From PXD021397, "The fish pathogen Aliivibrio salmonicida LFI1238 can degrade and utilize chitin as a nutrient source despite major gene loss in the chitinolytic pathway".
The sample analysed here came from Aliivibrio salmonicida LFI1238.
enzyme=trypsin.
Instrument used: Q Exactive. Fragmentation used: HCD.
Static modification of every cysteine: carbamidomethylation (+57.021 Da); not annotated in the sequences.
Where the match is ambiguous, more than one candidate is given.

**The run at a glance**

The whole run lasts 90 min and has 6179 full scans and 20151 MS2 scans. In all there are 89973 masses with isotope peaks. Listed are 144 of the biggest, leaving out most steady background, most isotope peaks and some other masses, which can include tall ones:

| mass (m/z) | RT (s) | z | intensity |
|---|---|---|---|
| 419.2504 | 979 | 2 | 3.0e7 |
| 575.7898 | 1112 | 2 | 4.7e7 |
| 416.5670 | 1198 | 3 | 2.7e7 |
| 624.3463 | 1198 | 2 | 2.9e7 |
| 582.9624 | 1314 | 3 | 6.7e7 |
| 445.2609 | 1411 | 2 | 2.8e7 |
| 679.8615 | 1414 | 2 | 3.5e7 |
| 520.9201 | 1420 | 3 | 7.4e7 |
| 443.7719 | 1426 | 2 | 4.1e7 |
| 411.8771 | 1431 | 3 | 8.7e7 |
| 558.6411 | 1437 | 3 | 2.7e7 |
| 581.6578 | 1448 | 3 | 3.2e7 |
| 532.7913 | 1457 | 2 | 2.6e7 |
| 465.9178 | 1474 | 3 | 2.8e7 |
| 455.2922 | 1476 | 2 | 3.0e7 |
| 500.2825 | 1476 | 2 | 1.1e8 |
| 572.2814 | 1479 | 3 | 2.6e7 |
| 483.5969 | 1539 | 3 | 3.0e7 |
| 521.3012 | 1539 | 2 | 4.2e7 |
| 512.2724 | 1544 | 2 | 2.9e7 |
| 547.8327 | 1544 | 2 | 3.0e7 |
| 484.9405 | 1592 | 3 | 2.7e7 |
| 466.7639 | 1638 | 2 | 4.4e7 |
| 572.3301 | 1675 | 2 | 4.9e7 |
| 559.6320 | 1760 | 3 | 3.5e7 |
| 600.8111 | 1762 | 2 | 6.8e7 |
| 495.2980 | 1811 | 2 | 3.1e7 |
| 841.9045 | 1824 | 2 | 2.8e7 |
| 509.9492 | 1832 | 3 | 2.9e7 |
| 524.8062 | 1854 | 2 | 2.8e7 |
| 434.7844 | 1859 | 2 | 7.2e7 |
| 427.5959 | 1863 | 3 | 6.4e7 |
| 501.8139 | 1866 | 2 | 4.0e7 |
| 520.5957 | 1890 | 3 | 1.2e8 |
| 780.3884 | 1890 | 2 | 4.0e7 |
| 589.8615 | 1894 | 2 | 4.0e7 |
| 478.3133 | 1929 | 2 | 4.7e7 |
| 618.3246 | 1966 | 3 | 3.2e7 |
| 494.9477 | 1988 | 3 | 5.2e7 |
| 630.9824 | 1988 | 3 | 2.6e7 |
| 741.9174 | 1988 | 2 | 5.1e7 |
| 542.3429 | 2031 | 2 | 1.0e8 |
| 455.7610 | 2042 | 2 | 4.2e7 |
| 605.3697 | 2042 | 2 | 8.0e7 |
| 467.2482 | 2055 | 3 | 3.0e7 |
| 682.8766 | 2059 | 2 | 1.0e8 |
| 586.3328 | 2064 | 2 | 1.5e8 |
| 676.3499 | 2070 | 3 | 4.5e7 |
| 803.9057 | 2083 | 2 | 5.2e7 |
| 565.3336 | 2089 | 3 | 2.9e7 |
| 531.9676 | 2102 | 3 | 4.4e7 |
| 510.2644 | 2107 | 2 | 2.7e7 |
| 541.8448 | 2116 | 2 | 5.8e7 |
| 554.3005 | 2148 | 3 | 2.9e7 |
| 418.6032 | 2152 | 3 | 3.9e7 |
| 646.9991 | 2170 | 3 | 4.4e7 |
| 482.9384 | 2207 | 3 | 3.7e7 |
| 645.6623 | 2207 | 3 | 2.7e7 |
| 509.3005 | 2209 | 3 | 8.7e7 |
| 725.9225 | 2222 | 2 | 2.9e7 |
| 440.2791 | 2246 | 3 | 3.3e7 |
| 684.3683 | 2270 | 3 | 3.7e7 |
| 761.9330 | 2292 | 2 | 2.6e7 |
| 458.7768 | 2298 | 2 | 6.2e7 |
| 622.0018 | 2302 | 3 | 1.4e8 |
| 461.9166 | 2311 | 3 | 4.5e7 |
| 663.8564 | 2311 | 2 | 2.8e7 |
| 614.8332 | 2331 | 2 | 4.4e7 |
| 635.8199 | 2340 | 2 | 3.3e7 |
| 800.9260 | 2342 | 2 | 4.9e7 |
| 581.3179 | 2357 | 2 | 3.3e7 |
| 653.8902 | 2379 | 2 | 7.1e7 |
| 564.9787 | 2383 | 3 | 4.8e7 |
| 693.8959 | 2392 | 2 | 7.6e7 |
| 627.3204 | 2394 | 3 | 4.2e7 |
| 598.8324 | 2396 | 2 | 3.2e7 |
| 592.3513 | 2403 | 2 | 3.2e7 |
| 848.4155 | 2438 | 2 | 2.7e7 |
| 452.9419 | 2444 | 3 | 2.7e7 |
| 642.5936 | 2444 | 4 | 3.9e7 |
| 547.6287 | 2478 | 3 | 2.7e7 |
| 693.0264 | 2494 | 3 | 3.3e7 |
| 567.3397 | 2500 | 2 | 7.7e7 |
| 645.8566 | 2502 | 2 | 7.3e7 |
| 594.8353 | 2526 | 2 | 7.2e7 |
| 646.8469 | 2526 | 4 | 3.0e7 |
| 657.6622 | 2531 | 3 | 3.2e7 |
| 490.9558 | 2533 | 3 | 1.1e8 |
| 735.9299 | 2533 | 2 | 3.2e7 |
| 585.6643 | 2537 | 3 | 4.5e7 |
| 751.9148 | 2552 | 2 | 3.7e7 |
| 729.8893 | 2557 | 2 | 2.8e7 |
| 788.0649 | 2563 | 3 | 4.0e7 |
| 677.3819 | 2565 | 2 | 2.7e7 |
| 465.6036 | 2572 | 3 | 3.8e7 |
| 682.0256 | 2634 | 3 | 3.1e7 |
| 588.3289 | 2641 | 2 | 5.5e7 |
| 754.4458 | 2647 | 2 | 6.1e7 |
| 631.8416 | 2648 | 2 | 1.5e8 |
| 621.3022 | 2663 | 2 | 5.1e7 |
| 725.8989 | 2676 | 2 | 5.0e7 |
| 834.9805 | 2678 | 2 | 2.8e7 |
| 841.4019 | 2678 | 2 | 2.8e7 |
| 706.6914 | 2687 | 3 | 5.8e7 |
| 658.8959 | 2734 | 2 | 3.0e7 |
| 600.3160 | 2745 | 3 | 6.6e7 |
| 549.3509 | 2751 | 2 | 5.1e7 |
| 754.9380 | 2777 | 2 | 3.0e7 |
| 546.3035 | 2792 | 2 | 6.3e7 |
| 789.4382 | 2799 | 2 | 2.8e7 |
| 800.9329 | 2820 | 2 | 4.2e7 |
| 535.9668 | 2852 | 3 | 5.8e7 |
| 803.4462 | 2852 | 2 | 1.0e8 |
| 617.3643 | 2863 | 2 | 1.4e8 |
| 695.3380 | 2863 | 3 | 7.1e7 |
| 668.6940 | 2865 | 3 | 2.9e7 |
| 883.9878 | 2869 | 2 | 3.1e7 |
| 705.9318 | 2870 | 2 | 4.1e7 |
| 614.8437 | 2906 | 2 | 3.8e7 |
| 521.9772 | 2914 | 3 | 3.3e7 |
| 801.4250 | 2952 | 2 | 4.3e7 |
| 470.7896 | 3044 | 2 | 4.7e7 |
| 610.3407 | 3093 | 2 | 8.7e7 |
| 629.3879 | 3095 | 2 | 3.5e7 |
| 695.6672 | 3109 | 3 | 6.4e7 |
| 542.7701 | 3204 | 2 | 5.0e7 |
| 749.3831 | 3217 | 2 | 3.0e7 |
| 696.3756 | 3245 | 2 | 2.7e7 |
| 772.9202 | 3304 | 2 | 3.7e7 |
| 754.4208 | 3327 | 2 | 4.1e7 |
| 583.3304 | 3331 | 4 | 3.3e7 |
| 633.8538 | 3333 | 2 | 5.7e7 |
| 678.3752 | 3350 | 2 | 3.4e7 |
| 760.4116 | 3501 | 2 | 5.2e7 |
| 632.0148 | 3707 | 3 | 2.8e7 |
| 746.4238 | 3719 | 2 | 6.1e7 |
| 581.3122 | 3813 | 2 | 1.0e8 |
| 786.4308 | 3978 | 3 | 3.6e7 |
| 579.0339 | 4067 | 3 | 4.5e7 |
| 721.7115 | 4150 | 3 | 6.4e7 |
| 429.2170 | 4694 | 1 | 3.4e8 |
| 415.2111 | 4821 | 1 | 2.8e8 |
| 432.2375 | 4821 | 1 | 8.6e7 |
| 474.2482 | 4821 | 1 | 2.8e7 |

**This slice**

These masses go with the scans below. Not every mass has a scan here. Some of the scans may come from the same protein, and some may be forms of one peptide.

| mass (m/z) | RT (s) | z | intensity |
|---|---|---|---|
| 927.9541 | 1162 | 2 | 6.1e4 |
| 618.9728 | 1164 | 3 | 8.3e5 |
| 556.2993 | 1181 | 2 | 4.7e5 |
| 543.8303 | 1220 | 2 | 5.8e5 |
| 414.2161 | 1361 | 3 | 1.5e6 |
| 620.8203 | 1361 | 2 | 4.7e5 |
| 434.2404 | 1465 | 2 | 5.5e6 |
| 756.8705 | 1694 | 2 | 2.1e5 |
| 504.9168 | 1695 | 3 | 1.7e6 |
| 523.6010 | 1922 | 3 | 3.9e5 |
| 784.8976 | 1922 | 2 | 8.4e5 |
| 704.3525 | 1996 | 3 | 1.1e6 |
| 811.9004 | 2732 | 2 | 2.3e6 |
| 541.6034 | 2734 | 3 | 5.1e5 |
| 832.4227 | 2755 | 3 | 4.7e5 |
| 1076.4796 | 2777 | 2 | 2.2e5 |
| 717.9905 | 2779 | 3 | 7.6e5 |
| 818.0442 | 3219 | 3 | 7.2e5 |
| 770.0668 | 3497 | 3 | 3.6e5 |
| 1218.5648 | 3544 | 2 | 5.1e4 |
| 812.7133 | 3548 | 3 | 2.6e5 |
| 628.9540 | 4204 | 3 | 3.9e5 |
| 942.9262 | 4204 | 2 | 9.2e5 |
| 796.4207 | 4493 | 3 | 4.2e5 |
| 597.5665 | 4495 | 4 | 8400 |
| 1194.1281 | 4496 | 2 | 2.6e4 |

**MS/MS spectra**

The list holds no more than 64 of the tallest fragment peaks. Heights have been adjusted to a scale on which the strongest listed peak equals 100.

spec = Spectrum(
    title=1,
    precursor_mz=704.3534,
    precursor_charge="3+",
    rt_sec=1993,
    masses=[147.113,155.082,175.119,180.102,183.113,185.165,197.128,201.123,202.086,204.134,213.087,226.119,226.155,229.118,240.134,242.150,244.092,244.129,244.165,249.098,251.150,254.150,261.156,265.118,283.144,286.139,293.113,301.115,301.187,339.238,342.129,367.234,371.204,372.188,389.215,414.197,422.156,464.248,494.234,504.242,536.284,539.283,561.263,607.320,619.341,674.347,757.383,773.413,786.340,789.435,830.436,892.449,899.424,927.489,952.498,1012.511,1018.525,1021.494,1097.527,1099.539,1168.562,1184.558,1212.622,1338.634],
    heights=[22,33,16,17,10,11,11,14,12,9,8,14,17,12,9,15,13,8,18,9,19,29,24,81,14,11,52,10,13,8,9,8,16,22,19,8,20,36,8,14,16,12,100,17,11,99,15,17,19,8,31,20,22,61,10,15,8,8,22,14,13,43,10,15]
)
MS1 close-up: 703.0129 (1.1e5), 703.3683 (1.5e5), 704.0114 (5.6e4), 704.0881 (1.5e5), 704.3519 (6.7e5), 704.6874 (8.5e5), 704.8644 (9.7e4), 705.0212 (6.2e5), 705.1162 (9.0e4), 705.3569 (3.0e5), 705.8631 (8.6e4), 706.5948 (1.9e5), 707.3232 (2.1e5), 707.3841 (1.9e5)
Annotation:
147.11 y1
155.08 int(PG)
201.12 int(EV-CO)
213.09 int(DP)
229.12 int(EV)
244.09 int(DQ)
244.13 y2-NH3
251.15 int(HL)
254.15 int(PGV)
261.16 y2
265.12 a2
286.14 int(LGD)
293.11 b2
301.12 int(GDQ)
367.23 int(PGVI)
371.20 y3-H2O
372.19 y3-NH3
389.22 y3
414.20 int(IGDQ)
422.16 b3
464.25 y9++
494.23 int(EVQH)
504.24 y4
539.28 int(PGVIGD)
561.26 y5
674.35 y6
773.41 y7
786.34 b6
830.44 y8
899.42 b7
927.49 y9
1012.51 b8
1099.54 y11
1184.56 b10
1212.62 y12
1338.63 b12
First choice: YEEVQHLLGDPGVIGDQNK
How sure: high, 99%
Other candidates: nothing close

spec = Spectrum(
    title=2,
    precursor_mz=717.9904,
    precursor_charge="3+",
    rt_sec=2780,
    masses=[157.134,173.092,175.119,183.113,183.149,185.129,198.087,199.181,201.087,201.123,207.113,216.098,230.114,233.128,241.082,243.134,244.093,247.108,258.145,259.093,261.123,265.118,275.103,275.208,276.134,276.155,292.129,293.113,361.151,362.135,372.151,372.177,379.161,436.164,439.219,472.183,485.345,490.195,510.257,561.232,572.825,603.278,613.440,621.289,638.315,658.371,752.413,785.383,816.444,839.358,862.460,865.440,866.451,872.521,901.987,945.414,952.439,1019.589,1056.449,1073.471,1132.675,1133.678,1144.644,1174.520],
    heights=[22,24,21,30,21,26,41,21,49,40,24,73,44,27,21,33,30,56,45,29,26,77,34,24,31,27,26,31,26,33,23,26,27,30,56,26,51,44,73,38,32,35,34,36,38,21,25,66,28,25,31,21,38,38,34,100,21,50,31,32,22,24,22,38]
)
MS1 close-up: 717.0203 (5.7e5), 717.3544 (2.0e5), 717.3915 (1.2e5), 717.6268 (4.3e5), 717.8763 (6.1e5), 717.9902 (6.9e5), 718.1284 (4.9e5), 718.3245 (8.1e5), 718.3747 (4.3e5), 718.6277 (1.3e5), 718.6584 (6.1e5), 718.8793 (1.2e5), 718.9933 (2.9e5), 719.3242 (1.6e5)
Annotation:
258.15 y2-H2O
265.12 a2
275.10 b2-H2O
276.16 y2
293.11 b2
361.15 int(YSQ-H2O)
362.14 b3-H2O
372.18 int(LEE)
379.16 int(YSQ)
436.16 int(QCF)
439.22 y3
490.20 b4-H2O
510.26 y4
603.28 b5-H2O
621.29 b5
638.32 y5
785.38 y6
945.41 y7
1056.45 y8-NH3
1073.47 y8
1174.52 y9
First choice: EYSQLEEVTQCFQAYEK
How sure: high, 99%
Other candidates: nothing close
Further peaks fit a co-eluting peptide: EAYQSPYLLAEVDQQLFGSDKPIKK, charge 4, m/z 717.63; its peaks: b2 201.09, y2 275.21, y4 485.35, y5 613.44, b7 839.36, y8 872.52, b8 952.44, y9 1019.59, y10 1132.68

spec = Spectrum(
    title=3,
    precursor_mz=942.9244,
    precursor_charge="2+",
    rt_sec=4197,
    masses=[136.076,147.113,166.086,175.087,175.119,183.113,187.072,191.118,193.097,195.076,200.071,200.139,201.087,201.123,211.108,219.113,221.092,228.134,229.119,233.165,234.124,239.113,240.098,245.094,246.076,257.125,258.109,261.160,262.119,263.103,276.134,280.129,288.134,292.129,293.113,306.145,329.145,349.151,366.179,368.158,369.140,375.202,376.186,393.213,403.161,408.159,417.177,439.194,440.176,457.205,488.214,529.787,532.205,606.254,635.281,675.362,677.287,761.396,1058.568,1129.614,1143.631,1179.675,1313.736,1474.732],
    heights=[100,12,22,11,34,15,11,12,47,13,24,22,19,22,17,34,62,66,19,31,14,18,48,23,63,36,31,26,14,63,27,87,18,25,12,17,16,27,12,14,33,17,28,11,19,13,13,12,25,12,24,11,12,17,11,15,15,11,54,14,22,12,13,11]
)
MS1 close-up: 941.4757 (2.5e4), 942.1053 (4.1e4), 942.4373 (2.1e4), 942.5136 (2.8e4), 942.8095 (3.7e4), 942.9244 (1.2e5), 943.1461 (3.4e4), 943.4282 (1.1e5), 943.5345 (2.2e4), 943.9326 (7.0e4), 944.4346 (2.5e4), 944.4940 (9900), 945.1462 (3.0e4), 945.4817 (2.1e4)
Annotation:
136.08 immonium Y
166.09 y1
193.10 a2
221.09 b2
262.12 y2-H2O
263.10 y2-NH3
276.13 int(GFA)
280.13 y2
288.13 int(TGF-H2O)
306.15 int(TGF)
329.15 int(QEA)
349.15 b3
366.18 int(FAF)
375.20 y3-H2O
376.19 y3-NH3
393.21 y3
457.21 int(QQEA)
606.25 b5
677.29 b6
First choice: GYQQEAYETGFAFLNF
How sure: fairly high, 90%
Other candidates: nothing close

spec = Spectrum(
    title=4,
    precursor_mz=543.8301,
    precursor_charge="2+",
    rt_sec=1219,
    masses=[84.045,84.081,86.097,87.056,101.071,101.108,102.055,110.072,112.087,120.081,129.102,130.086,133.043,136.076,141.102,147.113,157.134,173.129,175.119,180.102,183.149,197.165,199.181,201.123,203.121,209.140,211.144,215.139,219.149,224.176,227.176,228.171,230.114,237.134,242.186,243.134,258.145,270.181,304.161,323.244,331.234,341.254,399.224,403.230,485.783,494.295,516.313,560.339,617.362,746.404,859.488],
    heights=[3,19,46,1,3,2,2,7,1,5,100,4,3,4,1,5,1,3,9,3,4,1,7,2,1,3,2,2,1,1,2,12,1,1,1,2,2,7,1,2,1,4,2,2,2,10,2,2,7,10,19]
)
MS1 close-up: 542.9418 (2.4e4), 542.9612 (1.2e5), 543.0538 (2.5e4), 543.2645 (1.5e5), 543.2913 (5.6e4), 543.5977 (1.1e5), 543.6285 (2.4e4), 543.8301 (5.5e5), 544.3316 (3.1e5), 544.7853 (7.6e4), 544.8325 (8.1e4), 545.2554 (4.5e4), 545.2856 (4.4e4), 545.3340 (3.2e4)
Annotation:
84.05 immonium E-H2O
84.08 immonium K-NH3
86.10 immonium L/I
101.11 immonium K
102.06 immonium E
112.09 immonium R-NH3
175.12 y1
211.14 b2-NH3
228.17 b2
304.16 y2
323.24 b3-H2O
341.25 b3
403.23 y3
485.78 y8-NH3++
494.30 y8++
516.31 y4
617.36 y5
746.40 y6
859.49 y7
First choice: VKLETLVER
How sure: high, 99%
Other candidates: nothing close

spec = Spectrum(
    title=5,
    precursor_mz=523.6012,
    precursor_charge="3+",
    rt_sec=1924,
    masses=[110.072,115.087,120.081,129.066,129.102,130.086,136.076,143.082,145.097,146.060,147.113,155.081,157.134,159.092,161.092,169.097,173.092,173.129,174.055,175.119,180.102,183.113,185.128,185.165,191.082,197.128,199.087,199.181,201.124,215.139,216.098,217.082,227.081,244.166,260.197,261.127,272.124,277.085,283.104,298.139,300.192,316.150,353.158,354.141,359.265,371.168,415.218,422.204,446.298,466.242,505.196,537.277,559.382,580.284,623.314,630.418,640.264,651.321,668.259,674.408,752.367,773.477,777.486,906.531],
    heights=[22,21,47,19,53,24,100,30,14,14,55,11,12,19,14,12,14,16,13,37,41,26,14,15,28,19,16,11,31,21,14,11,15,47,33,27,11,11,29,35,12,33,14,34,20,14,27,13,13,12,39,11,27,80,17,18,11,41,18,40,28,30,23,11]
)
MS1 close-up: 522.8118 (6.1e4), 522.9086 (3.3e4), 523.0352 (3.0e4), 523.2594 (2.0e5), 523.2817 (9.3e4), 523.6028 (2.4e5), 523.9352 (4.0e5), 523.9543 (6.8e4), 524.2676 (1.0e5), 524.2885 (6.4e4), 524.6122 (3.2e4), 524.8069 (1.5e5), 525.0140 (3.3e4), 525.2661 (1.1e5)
Annotation:
129.10 y1-H2O
130.09 y1-NH3
136.08 immonium Y
147.11 y1
197.13 b2-CH4SO
260.20 y2
261.13 b2
298.14 int(VDT-H2O)
300.19 int(TVV)
316.15 int(VDT)
359.27 y3
415.22 int(VDTV)
505.20 b4
559.38 y5
640.26 a5
668.26 b5
674.41 y6
773.48 y7
First choice: LM[+15.9949]EDYQVDTVVIK
How sure: high, 99%
Other candidates: nothing close

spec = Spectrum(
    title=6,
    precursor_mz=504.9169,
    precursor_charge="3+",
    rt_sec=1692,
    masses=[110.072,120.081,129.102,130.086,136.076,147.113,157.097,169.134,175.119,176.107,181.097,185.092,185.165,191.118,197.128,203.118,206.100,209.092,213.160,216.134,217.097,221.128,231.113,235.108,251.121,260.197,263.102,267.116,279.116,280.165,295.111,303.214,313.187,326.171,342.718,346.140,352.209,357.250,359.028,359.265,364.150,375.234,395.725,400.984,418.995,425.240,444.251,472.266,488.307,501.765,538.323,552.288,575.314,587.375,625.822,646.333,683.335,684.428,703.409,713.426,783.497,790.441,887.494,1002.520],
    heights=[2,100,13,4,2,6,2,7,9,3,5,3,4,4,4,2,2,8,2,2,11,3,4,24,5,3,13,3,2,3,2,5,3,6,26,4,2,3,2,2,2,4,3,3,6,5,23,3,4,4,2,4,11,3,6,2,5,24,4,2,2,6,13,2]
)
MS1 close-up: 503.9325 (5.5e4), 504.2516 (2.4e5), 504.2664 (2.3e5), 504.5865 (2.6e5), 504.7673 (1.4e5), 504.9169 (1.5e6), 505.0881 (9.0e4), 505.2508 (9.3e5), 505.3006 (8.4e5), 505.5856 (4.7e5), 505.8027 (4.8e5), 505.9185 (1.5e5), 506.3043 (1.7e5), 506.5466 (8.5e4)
Annotation:
120.08 immonium F
157.10 int(PS-CO)
175.12 y1
185.09 int(PS)
216.13 int(SK)
235.11 a2
263.10 b2
313.19 int(PSK)
346.14 int(DFT-H2O)
352.21 y6++
364.15 int(DFT)
375.23 y3
395.73 y7++
444.25 y8++
501.77 y9++
552.29 y10++
575.31 y5
625.82 y11++
683.34 y12++
703.41 y6
790.44 y7
887.49 y8
1002.52 y9
First choice: FDFTDPSKAESIR
How sure: high, 99%
Other candidates: nothing close
Further peaks fit a co-eluting peptide: EPVPVEVLK, charge 2, m/z 505.30; its peaks: y1 147.11, y2 260.20, b3 326.17, y3 359.27, y4 488.31, y5 587.38, y6 684.43, y7 783.50

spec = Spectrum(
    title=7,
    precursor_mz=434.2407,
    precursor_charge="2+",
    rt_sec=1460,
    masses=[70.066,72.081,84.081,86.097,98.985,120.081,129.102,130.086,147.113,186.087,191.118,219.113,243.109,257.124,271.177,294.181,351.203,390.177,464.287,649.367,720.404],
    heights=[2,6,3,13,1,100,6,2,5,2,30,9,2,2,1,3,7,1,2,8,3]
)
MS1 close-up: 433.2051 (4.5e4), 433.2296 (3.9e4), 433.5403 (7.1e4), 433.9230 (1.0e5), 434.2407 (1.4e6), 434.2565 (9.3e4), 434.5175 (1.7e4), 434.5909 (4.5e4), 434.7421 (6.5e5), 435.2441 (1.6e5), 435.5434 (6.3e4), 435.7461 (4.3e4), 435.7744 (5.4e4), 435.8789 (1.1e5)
Annotation:
84.08 immonium K-NH3
86.10 immonium L/I
120.08 immonium F
129.10 y1-H2O
130.09 y1-NH3
147.11 y1
186.09 int(AGG)
191.12 a2
219.11 b2
257.12 int(AGGA)
294.18 y2
351.20 y3
464.29 y4
649.37 y7
720.40 y8
First choice: FAGGAIGFK
How sure: high, 99%
Other candidates: nothing close

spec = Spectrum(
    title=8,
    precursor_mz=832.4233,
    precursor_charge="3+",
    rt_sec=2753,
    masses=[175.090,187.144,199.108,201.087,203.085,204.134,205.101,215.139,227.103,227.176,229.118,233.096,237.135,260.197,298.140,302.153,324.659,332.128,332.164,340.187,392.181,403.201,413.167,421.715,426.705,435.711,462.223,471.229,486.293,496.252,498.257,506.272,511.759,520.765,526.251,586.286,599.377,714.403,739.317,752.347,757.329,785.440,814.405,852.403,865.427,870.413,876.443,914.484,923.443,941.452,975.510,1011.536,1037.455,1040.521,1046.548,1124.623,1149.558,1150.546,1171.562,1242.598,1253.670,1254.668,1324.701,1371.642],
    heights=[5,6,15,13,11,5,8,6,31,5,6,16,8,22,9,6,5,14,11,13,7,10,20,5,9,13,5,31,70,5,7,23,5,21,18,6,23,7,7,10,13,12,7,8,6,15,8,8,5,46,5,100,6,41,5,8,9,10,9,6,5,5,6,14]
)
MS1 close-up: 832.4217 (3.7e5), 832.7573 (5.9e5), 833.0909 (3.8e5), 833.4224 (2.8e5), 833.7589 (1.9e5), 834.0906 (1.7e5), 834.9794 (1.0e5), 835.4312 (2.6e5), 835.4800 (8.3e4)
Annotation:
175.09 int(MA-CO)
187.14 int(TI-CO)
199.11 int(PE-CO)
201.09 int(AE)
203.09 int(MA)
215.14 int(TI)
227.10 int(PE)
229.12 int(DL)
237.14 b2
260.20 y2
298.14 int(PEA)
302.15 int(AVM)
332.13 int(MAE)
340.19 int(EIP)
413.17 int(PEAD)
426.71 b8-H2O++
435.71 b8++
462.22 b9-H2O++
471.23 b9++
486.29 y4
496.25 b5
506.27 y9++
511.76 b10-H2O++
520.77 b10++
526.25 int(PEADL)
586.29 b11++
599.38 y5
714.40 y6
739.32 b7-H2O
757.33 b7
785.44 y7
852.40 b8-H2O
870.41 b8
914.48 y8
923.44 b9-H2O
941.45 b9
1011.54 y9
1040.52 b10
1124.62 y10
1171.56 b11
1242.60 b12
1253.67 y11
1254.67 y11 M+1
1324.70 y12
1371.64 b13
First choice: VHTSACTIAVMAEIPEADLPEIK
How sure: high, 99%
Other candidates: nothing close

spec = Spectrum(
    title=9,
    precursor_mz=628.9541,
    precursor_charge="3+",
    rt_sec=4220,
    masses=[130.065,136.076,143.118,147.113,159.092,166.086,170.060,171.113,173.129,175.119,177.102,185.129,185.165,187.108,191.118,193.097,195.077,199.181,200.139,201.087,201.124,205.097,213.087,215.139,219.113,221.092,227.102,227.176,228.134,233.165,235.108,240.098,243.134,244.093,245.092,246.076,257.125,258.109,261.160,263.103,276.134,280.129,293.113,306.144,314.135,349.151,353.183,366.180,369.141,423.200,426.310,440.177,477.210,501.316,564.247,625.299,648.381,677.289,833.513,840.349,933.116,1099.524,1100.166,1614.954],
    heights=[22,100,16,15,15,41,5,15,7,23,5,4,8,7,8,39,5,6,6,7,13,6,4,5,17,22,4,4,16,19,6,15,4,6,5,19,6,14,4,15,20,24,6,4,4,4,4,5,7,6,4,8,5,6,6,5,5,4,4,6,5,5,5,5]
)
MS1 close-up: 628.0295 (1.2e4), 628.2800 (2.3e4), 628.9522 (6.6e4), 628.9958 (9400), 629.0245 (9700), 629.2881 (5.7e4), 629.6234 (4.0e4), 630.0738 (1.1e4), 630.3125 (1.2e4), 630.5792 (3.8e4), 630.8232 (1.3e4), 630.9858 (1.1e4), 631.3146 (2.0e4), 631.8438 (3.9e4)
Same neutral mass as scan 3, at another charge and at about the same time. Recurring here: that scan's b2, b3, b6, y1 and y2.
Annotation:
136.08 immonium Y
166.09 y1
193.10 a2
221.09 b2
263.10 y2-NH3
276.13 int(GFA)
280.13 y2
306.14 int(TGF)
349.15 b3
366.18 int(FAF)
423.20 int(GFAF)
477.21 b4
677.29 b6
840.35 b7
First choice: GYQQEAYETGFAFLNF
How sure: fairly high, 90%
Other candidates: nothing close

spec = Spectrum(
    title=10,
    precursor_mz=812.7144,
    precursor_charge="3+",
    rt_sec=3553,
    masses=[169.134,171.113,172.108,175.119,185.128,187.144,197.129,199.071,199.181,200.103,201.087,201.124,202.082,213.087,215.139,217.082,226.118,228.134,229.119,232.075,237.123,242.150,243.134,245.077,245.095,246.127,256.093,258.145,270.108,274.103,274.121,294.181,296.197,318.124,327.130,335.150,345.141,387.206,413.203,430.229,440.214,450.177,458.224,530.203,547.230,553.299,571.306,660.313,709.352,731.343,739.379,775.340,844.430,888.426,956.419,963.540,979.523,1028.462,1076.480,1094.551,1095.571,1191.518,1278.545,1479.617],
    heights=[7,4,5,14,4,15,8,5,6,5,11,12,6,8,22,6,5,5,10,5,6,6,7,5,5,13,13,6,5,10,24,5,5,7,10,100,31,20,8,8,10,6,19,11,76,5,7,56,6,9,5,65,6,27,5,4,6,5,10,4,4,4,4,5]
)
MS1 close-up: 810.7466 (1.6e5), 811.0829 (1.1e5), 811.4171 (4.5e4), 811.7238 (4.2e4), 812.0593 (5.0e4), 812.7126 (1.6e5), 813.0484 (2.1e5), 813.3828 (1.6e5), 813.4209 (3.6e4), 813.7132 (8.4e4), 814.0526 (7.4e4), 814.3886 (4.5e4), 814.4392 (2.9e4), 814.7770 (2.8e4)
Annotation:
175.12 y1
185.13 int(AI)
199.07 int(SE-H2O)
201.09 int(EA)
201.12 int(ID-CO)
202.08 int(NS)
213.09 int(PD)
217.08 int(SE)
228.13 int(IN)
229.12 int(ID)
256.09 b3-H2O
274.10 b3
274.12 y4++
318.12 y2-NH3
327.13 b4-H2O
335.15 y2
345.14 b4
387.21 int(IIC)
430.23 a5
440.21 b5-H2O
450.18 y3
458.22 b5
530.20 y4-NH3
547.23 y4
553.30 b6-H2O
571.31 b6
660.31 y5
731.34 b7
775.34 y6
844.43 b8
888.43 y7
1076.48 y9
1191.52 y10
1278.55 y11
1479.62 y13
First choice: GSEAIICLINSSDGMIDLPDCR
How sure: high, 99%
Other candidates: nothing close

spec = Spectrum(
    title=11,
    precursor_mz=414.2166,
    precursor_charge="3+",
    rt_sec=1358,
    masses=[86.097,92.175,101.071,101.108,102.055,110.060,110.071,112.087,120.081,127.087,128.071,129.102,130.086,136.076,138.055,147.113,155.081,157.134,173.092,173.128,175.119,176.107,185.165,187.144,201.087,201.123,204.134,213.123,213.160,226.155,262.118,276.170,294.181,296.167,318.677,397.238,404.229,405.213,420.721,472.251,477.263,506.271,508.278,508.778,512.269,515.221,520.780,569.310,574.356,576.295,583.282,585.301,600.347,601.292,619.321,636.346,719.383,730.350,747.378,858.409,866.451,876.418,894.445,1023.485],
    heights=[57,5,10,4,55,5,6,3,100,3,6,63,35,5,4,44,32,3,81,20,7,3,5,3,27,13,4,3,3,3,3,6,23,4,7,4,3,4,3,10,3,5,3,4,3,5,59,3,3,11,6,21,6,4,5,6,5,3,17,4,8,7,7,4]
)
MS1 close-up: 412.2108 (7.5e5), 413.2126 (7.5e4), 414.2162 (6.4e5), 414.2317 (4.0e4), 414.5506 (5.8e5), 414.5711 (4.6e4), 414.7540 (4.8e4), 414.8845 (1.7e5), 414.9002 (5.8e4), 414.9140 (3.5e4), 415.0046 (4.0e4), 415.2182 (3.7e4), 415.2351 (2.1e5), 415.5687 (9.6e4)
Annotation:
86.10 immonium L/I
101.07 immonium Q
101.11 immonium K
102.06 immonium E
112.09 immonium R-NH3
120.08 immonium F
129.10 y1-H2O
130.09 y1-NH3
147.11 y1
173.09 a2
173.13 int(SI-CO)
201.09 b2
201.12 int(SI)
276.17 y2-H2O
294.18 y2
404.23 y3-H2O
405.21 y3-NH3
420.72 y6++
472.25 int(SIRD)
477.26 y7++
512.27 y8-NH3++
520.78 y8++
569.31 y4
576.30 y9-H2O++
585.30 y9++
First choice: AESIRDFQFK
How sure: high, 99%
Other candidates: nothing close

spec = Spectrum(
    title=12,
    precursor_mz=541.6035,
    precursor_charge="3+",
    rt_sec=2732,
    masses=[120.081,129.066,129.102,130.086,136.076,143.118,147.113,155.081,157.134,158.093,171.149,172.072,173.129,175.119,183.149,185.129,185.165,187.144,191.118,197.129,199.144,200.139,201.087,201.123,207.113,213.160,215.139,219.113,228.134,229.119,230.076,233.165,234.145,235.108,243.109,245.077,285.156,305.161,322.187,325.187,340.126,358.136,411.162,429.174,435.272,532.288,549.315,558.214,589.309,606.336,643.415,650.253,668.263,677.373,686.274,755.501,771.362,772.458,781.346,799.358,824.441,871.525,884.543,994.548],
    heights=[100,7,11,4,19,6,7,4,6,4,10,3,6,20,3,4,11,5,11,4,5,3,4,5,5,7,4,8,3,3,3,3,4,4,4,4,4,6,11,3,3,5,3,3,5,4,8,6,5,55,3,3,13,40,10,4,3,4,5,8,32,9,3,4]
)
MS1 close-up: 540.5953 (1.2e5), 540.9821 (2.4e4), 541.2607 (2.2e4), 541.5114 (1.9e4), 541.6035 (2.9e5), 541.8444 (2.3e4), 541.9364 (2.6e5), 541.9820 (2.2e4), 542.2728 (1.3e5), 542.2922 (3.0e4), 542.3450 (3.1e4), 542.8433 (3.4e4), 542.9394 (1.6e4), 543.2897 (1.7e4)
Annotation:
120.08 immonium F
129.07 b2
158.09 y1-NH3
172.07 int(GN)
175.12 y1
191.12 int(FA-CO)
200.14 int(NL-CO)
201.09 int(EA)
219.11 int(FA)
228.13 int(NL)
230.08 int(GGD)
243.11 int(AGN)
245.08 int(DE)
285.16 int(GNL)
305.16 y2-NH3
322.19 y2
411.16 b6-H2O
429.17 b6
435.27 y3
532.29 y4-NH3
549.32 y4
558.21 b7
589.31 y5-NH3
606.34 y5
668.26 b9-H2O
677.37 y6
686.27 b9
771.36 a10
781.35 b10-H2O
799.36 b10
824.44 y7
994.55 y9
First choice: AGAGGDEAGIFAGNLFR
How sure: high, 99%
Other candidates: nothing close

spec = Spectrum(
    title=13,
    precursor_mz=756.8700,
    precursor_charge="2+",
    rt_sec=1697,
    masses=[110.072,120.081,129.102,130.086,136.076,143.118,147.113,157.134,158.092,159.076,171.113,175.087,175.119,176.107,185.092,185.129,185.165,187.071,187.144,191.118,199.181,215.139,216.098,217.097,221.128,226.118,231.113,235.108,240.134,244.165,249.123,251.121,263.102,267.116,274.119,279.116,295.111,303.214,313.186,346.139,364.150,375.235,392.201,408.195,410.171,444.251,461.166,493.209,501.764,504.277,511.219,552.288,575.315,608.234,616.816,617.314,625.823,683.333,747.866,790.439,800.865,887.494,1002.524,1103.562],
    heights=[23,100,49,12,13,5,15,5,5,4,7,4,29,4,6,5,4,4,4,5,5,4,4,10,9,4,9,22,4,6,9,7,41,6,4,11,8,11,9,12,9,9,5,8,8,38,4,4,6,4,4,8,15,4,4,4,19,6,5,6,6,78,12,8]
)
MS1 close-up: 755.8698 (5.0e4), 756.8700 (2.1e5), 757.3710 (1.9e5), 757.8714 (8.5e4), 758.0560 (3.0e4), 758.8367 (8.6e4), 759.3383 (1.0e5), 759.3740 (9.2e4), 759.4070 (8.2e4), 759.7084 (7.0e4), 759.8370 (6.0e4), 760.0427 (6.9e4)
Same neutral mass as scan 6, at another charge and at about the same time. Recurring here: that scan's y7, y8, y8++, y9, y9++, y10++, y11++ and y12++.
Annotation:
120.08 immonium F
158.09 y1-NH3
175.12 y1
185.09 int(PS)
221.13 int(FT-CO)
231.11 int(FT-H2O)
235.11 a2
249.12 int(FT)
263.10 b2
313.19 int(PSK)
346.14 int(DFT-H2O)
364.15 int(DFT)
375.24 y3
410.17 b3
444.25 y8++
493.21 b4-H2O
501.76 y9++
504.28 y4
511.22 b4
552.29 y10++
575.32 y5
608.23 b5-H2O
616.82 y11-H2O++
617.31 y11-NH3++
625.82 y11++
683.33 y12++
747.87 parent-H2O++
790.44 y7
887.49 y8
1002.52 y9
1103.56 y10
First choice: FDFTDPSKAESIR
How sure: high, 99%
Other candidates: nothing close

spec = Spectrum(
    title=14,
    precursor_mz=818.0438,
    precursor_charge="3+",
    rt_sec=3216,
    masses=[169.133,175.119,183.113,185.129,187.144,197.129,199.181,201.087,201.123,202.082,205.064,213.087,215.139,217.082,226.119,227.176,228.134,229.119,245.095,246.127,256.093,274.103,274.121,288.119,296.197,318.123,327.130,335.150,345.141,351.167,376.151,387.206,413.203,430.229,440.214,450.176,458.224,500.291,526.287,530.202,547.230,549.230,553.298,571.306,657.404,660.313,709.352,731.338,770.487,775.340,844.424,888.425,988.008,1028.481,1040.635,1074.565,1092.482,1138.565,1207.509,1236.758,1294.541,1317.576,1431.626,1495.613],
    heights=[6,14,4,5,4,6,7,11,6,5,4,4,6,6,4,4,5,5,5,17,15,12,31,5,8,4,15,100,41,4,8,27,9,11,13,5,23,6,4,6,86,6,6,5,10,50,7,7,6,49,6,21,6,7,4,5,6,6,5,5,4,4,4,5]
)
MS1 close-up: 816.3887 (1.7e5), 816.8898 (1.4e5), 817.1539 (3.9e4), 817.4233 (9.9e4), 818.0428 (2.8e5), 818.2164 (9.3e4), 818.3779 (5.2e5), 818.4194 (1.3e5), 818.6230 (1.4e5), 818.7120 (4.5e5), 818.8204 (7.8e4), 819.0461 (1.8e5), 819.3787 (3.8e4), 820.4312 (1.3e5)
Relative to scan 10, this peptide measures about 15.99 Da heavier. Recurring here: scan 10's y1, y2, y3, y4, y4++, y5, y6 and y7. Moved by the same mass: scan 10's y9 to 1092.48, y10 to 1207.51, y11 to 1294.54, y13 to 1495.61.
Annotation:
175.12 y1
185.13 int(AI)
199.18 int(II-CO)
201.09 int(EA)
201.12 int(ID-CO)
202.08 int(NS)
205.06 int(GM[+15.9949])
213.09 int(PD)
217.08 int(SE)
227.18 int(II)
228.13 int(IN)
229.12 int(ID)
256.09 b3-H2O
274.10 b3
274.12 y4++
288.12 int(SEA)
318.12 y2-NH3
327.13 b4-H2O
335.15 y2
345.14 b4
376.15 int(M[+15.9949]ID)
387.21 int(IIC)
430.23 a5
440.21 b5-H2O
450.18 y3
458.22 b5
500.29 int(IICL)
530.20 y4-NH3
547.23 y4
553.30 b6-H2O
571.31 b6
660.31 y5
731.34 b7
775.34 y6
844.42 b8
888.43 y7
1028.48 y9-CH4SO
1092.48 y9
1207.51 y10
1294.54 y11
1317.58 y12-CH4SO
1431.63 y13-CH4SO
1495.61 y13
First choice: GSEAIICLINSSDGM[+15.9949]IDLPDCR
How sure: high, 99%
Other candidates: nothing close

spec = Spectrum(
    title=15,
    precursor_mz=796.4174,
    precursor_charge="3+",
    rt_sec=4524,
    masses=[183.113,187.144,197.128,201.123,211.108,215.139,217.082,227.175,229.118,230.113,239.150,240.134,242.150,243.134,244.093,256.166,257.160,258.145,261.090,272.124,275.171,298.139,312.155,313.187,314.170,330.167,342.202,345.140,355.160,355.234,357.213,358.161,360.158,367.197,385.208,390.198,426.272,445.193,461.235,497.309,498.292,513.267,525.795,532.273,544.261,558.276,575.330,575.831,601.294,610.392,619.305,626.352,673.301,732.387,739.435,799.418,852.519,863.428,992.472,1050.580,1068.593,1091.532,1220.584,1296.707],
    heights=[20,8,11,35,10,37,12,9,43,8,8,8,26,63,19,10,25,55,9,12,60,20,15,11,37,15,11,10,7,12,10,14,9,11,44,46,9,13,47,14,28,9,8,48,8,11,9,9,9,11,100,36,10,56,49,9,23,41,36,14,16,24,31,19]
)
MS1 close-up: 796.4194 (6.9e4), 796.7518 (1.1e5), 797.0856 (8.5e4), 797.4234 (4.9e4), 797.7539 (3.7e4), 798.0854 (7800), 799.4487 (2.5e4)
Annotation:
183.11 int(TV-H2O)
201.12 int(TV)
215.14 a2
217.08 int(DT)
227.18 int(LI)
229.12 int(ID)
230.11 int(SAA)
242.15 int(IQ)
243.13 b2
244.09 int(DQ)
256.17 int(AAI)
257.16 y2-H2O
258.15 y2-NH3
261.09 int(EM)
272.12 int(EAA)
275.17 y2
312.16 int(IDT-H2O)
313.19 int(AIQ)
314.17 b3
330.17 int(IDT)
342.20 int(LID)
345.14 int(SAAD)
355.23 int(IQL)
357.21 a4
358.16 int(EVE)
360.16 int(VEM)
367.20 b4-H2O
385.21 b4
390.20 y3
426.27 int(AIQL)
445.19 int(DTVE)
461.24 y4
498.29 b5
532.27 y5
601.29 y6-H2O
619.31 y6
626.35 b6
732.39 y7
739.44 b7
852.52 b8
863.43 y8
992.47 y9
1050.58 b10-H2O
1068.59 b10
1091.53 y10
1220.58 y11
1296.71 b12
First choice: LEAAIQLIDTVEVEMLSAADQK
How sure: high, 99%
Other candidates: nothing close

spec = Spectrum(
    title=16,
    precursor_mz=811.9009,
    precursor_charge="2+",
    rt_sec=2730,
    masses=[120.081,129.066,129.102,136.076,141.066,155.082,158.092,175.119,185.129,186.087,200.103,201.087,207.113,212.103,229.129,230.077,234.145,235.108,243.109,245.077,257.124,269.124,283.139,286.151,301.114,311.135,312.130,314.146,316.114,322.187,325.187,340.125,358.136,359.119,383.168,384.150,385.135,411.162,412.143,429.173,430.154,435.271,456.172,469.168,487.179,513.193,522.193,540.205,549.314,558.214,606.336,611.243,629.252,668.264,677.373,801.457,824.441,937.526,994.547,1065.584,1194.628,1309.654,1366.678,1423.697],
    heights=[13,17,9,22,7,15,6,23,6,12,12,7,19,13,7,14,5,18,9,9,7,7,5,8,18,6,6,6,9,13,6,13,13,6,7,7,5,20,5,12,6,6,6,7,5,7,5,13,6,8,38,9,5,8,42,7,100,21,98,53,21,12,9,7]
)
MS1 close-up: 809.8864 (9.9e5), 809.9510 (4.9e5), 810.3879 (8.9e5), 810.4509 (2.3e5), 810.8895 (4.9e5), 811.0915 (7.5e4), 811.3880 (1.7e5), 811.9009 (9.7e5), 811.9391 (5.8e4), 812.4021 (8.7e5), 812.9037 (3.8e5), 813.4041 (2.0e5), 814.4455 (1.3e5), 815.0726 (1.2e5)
The same neutral mass as scan 12, at another charge and at about the same time. The peaks in common include scan 12's y1, y2, y3, y4, y5, y6, y7 and y9.
Annotation:
120.08 immonium F
129.07 b2
158.09 y1-NH3
175.12 y1
186.09 int(GAG)
200.10 b3
201.09 int(EA)
229.13 a4
230.08 int(GGD)
243.11 int(AGN)
245.08 int(DE)
257.12 b4
286.15 a5
301.11 int(AGGD)
314.15 b5
316.11 int(DEA)
322.19 y2
359.12 int(GGDE)
411.16 b6-H2O
429.17 b6
435.27 y3
540.21 b7-H2O
549.31 y4
558.21 b7
606.34 y5
611.24 b8-H2O
629.25 b8
668.26 b9-H2O
677.37 y6
824.44 y7
937.53 y8
994.55 y9
1065.58 y10
1194.63 y11
1309.65 y12
1366.68 y13
1423.70 y14
First choice: AGAGGDEAGIFAGNLFR
How sure: high, 99%
Other candidates: nothing close

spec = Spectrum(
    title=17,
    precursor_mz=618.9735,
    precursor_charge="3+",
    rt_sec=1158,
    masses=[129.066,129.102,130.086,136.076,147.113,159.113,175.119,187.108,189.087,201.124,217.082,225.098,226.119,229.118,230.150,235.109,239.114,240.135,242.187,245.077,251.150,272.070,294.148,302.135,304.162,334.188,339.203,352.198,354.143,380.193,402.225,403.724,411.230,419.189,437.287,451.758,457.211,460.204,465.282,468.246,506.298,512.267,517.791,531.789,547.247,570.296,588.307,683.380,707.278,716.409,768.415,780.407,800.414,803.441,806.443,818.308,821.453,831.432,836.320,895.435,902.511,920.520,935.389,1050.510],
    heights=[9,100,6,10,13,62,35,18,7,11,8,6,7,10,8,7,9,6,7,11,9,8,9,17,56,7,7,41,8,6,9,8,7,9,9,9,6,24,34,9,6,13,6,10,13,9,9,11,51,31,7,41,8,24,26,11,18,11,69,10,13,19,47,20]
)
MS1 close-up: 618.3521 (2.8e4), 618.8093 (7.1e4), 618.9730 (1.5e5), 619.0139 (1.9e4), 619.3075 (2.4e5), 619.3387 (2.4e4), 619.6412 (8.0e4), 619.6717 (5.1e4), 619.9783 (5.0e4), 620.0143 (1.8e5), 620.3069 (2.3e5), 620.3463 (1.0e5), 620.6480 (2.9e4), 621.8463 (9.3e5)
Annotation:
175.12 y1
201.12 int(TV)
217.08 int(DE-CO)
229.12 int(VE)
239.11 int(TH)
245.08 int(DE)
251.15 int(HL)
304.16 y2
334.19 b3-H2O
352.20 b3
354.14 y5++
402.23 b8-H2O++
411.23 b8++
419.19 y3
437.29 a4
451.76 b9-H2O++
465.28 b4
547.25 y4
707.28 y5
803.44 b8-H2O
818.31 y6-H2O
821.45 b8
836.32 y6
902.51 b9-H2O
920.52 b9
935.39 y7
First choice: ITHLPTGTVVECQDER
How sure: high, 99%
Other candidates: nothing close

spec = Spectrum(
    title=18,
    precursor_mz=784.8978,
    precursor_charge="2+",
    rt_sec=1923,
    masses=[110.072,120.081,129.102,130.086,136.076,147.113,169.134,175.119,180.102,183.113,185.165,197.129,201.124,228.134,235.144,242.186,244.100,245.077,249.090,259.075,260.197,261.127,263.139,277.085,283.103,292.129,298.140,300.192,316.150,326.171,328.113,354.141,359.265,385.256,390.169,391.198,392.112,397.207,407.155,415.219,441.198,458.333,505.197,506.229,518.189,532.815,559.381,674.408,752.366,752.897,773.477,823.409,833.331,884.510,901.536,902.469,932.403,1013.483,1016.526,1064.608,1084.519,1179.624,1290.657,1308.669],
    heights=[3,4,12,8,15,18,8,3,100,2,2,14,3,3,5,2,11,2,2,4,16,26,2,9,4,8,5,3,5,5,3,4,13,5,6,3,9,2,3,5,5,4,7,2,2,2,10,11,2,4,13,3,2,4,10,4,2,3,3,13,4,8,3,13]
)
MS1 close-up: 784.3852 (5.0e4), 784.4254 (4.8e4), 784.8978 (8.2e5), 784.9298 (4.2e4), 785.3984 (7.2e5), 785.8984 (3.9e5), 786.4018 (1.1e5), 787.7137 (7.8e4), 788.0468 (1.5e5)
The same neutral mass as scan 5, in a different charge state and at about the same time. Shared peaks include scan 5's b2, b4, y1, y2, y3, y5, y6 and y7.
Annotation:
129.10 y1-H2O
130.09 y1-NH3
136.08 immonium Y
147.11 y1
183.11 int(TV-H2O)
197.13 b2-CH4SO
201.12 int(TV)
228.13 int(QV)
242.19 y2-H2O
245.08 int(ED)
249.09 int(M[+15.9949]E-CO)
259.08 int(M[+15.9949]E-H2O)
260.20 y2
261.13 b2
277.09 int(M[+15.9949]E)
292.13 int(YQ)
298.14 int(VDT-H2O)
300.19 int(TVV)
316.15 int(VDT)
326.17 b3-CH4SO
359.27 y3
390.17 b3
391.20 int(YQV)
392.11 int(M[+15.9949]ED)
407.16 int(DYQ)
415.22 int(VDTV)
441.20 b4-CH4SO
458.33 y4
505.20 b4
559.38 y5
674.41 y6
752.90 parent-CH4SO++
773.48 y7
884.51 y8-NH3
901.54 y8
1064.61 y9
1179.62 y10
1290.66 y11-H2O
1308.67 y11
First choice: LM[+15.9949]EDYQVDTVVIK
How sure: high, 99%
Other candidates: nothing close

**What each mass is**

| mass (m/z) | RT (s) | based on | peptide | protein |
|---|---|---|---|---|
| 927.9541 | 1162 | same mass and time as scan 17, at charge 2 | ITHLPTGTVVECQDER | prfA |
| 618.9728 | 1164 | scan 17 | ITHLPTGTVVECQDER | prfA |
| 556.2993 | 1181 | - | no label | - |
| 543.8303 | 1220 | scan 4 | VKLETLVER | prfA |
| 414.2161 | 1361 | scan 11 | AESIRDFQFK | DUF3010 domain-containing protein (B6ERL0) |
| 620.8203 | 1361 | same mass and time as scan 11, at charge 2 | AESIRDFQFK | DUF3010 domain-containing protein (B6ERL0) |
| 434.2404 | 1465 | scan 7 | FAGGAIGFK | DUF3010 domain-containing protein (B6ERL0) |
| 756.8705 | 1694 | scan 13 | FDFTDPSKAESIR | DUF3010 domain-containing protein (B6ERL0) |
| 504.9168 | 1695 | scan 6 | FDFTDPSKAESIR | DUF3010 domain-containing protein (B6ERL0) |
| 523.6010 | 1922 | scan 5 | LM[+15.9949]EDYQVDTVVIK | DUF3010 domain-containing protein (B6ERL0) |
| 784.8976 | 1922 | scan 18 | LM[+15.9949]EDYQVDTVVIK | DUF3010 domain-containing protein (B6ERL0) |
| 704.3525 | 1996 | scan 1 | YEEVQHLLGDPGVIGDQNK | prfA |
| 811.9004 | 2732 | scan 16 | AGAGGDEAGIFAGNLFR | prfA |
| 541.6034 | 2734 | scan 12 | AGAGGDEAGIFAGNLFR | prfA |
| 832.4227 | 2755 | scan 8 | VHTSACTIAVMAEIPEADLPEIK | prfA |
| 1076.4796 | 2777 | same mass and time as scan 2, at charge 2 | EYSQLEEVTQCFQAYEK | prfA |
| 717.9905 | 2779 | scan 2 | EYSQLEEVTQCFQAYEK | prfA |
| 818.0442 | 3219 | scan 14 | GSEAIICLINSSDGM[+15.9949]IDLPDCR | DUF3010 domain-containing protein (B6ERL0) |
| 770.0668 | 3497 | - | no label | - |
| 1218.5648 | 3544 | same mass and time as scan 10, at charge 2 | GSEAIICLINSSDGMIDLPDCR | DUF3010 domain-containing protein (B6ERL0) |
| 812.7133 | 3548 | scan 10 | GSEAIICLINSSDGMIDLPDCR | DUF3010 domain-containing protein (B6ERL0) |
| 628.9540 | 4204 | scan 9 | GYQQEAYETGFAFLNF | DUF3010 domain-containing protein (B6ERL0) |
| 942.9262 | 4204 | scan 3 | GYQQEAYETGFAFLNF | DUF3010 domain-containing protein (B6ERL0) |
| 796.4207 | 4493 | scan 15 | LEAAIQLIDTVEVEMLSAADQK | DUF3010 domain-containing protein (B6ERL0) |
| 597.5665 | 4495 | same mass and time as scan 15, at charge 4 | LEAAIQLIDTVEVEMLSAADQK | DUF3010 domain-containing protein (B6ERL0) |
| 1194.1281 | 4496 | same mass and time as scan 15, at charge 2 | LEAAIQLIDTVEVEMLSAADQK | DUF3010 domain-containing protein (B6ERL0) |

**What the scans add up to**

- Scans 1, 2, 4, 8, 12, 16 and 17: 6 peptides of Peptide chain release factor 1 (prfA, B6EHH5). These scans cover residues 7-34, 41-57, 119-135, 198-220 and 248-263 of its 362 residues.
- Scans 3, 5, 6, 7, 9, 10, 11, 13, 14, 15 and 18: 7 peptides of DUF3010 domain-containing protein (VSAL_II0589, B6ERL0). These scans cover residues 10-31, 35-52, 56-68, 76-106 and 125-140 of its 140 residues.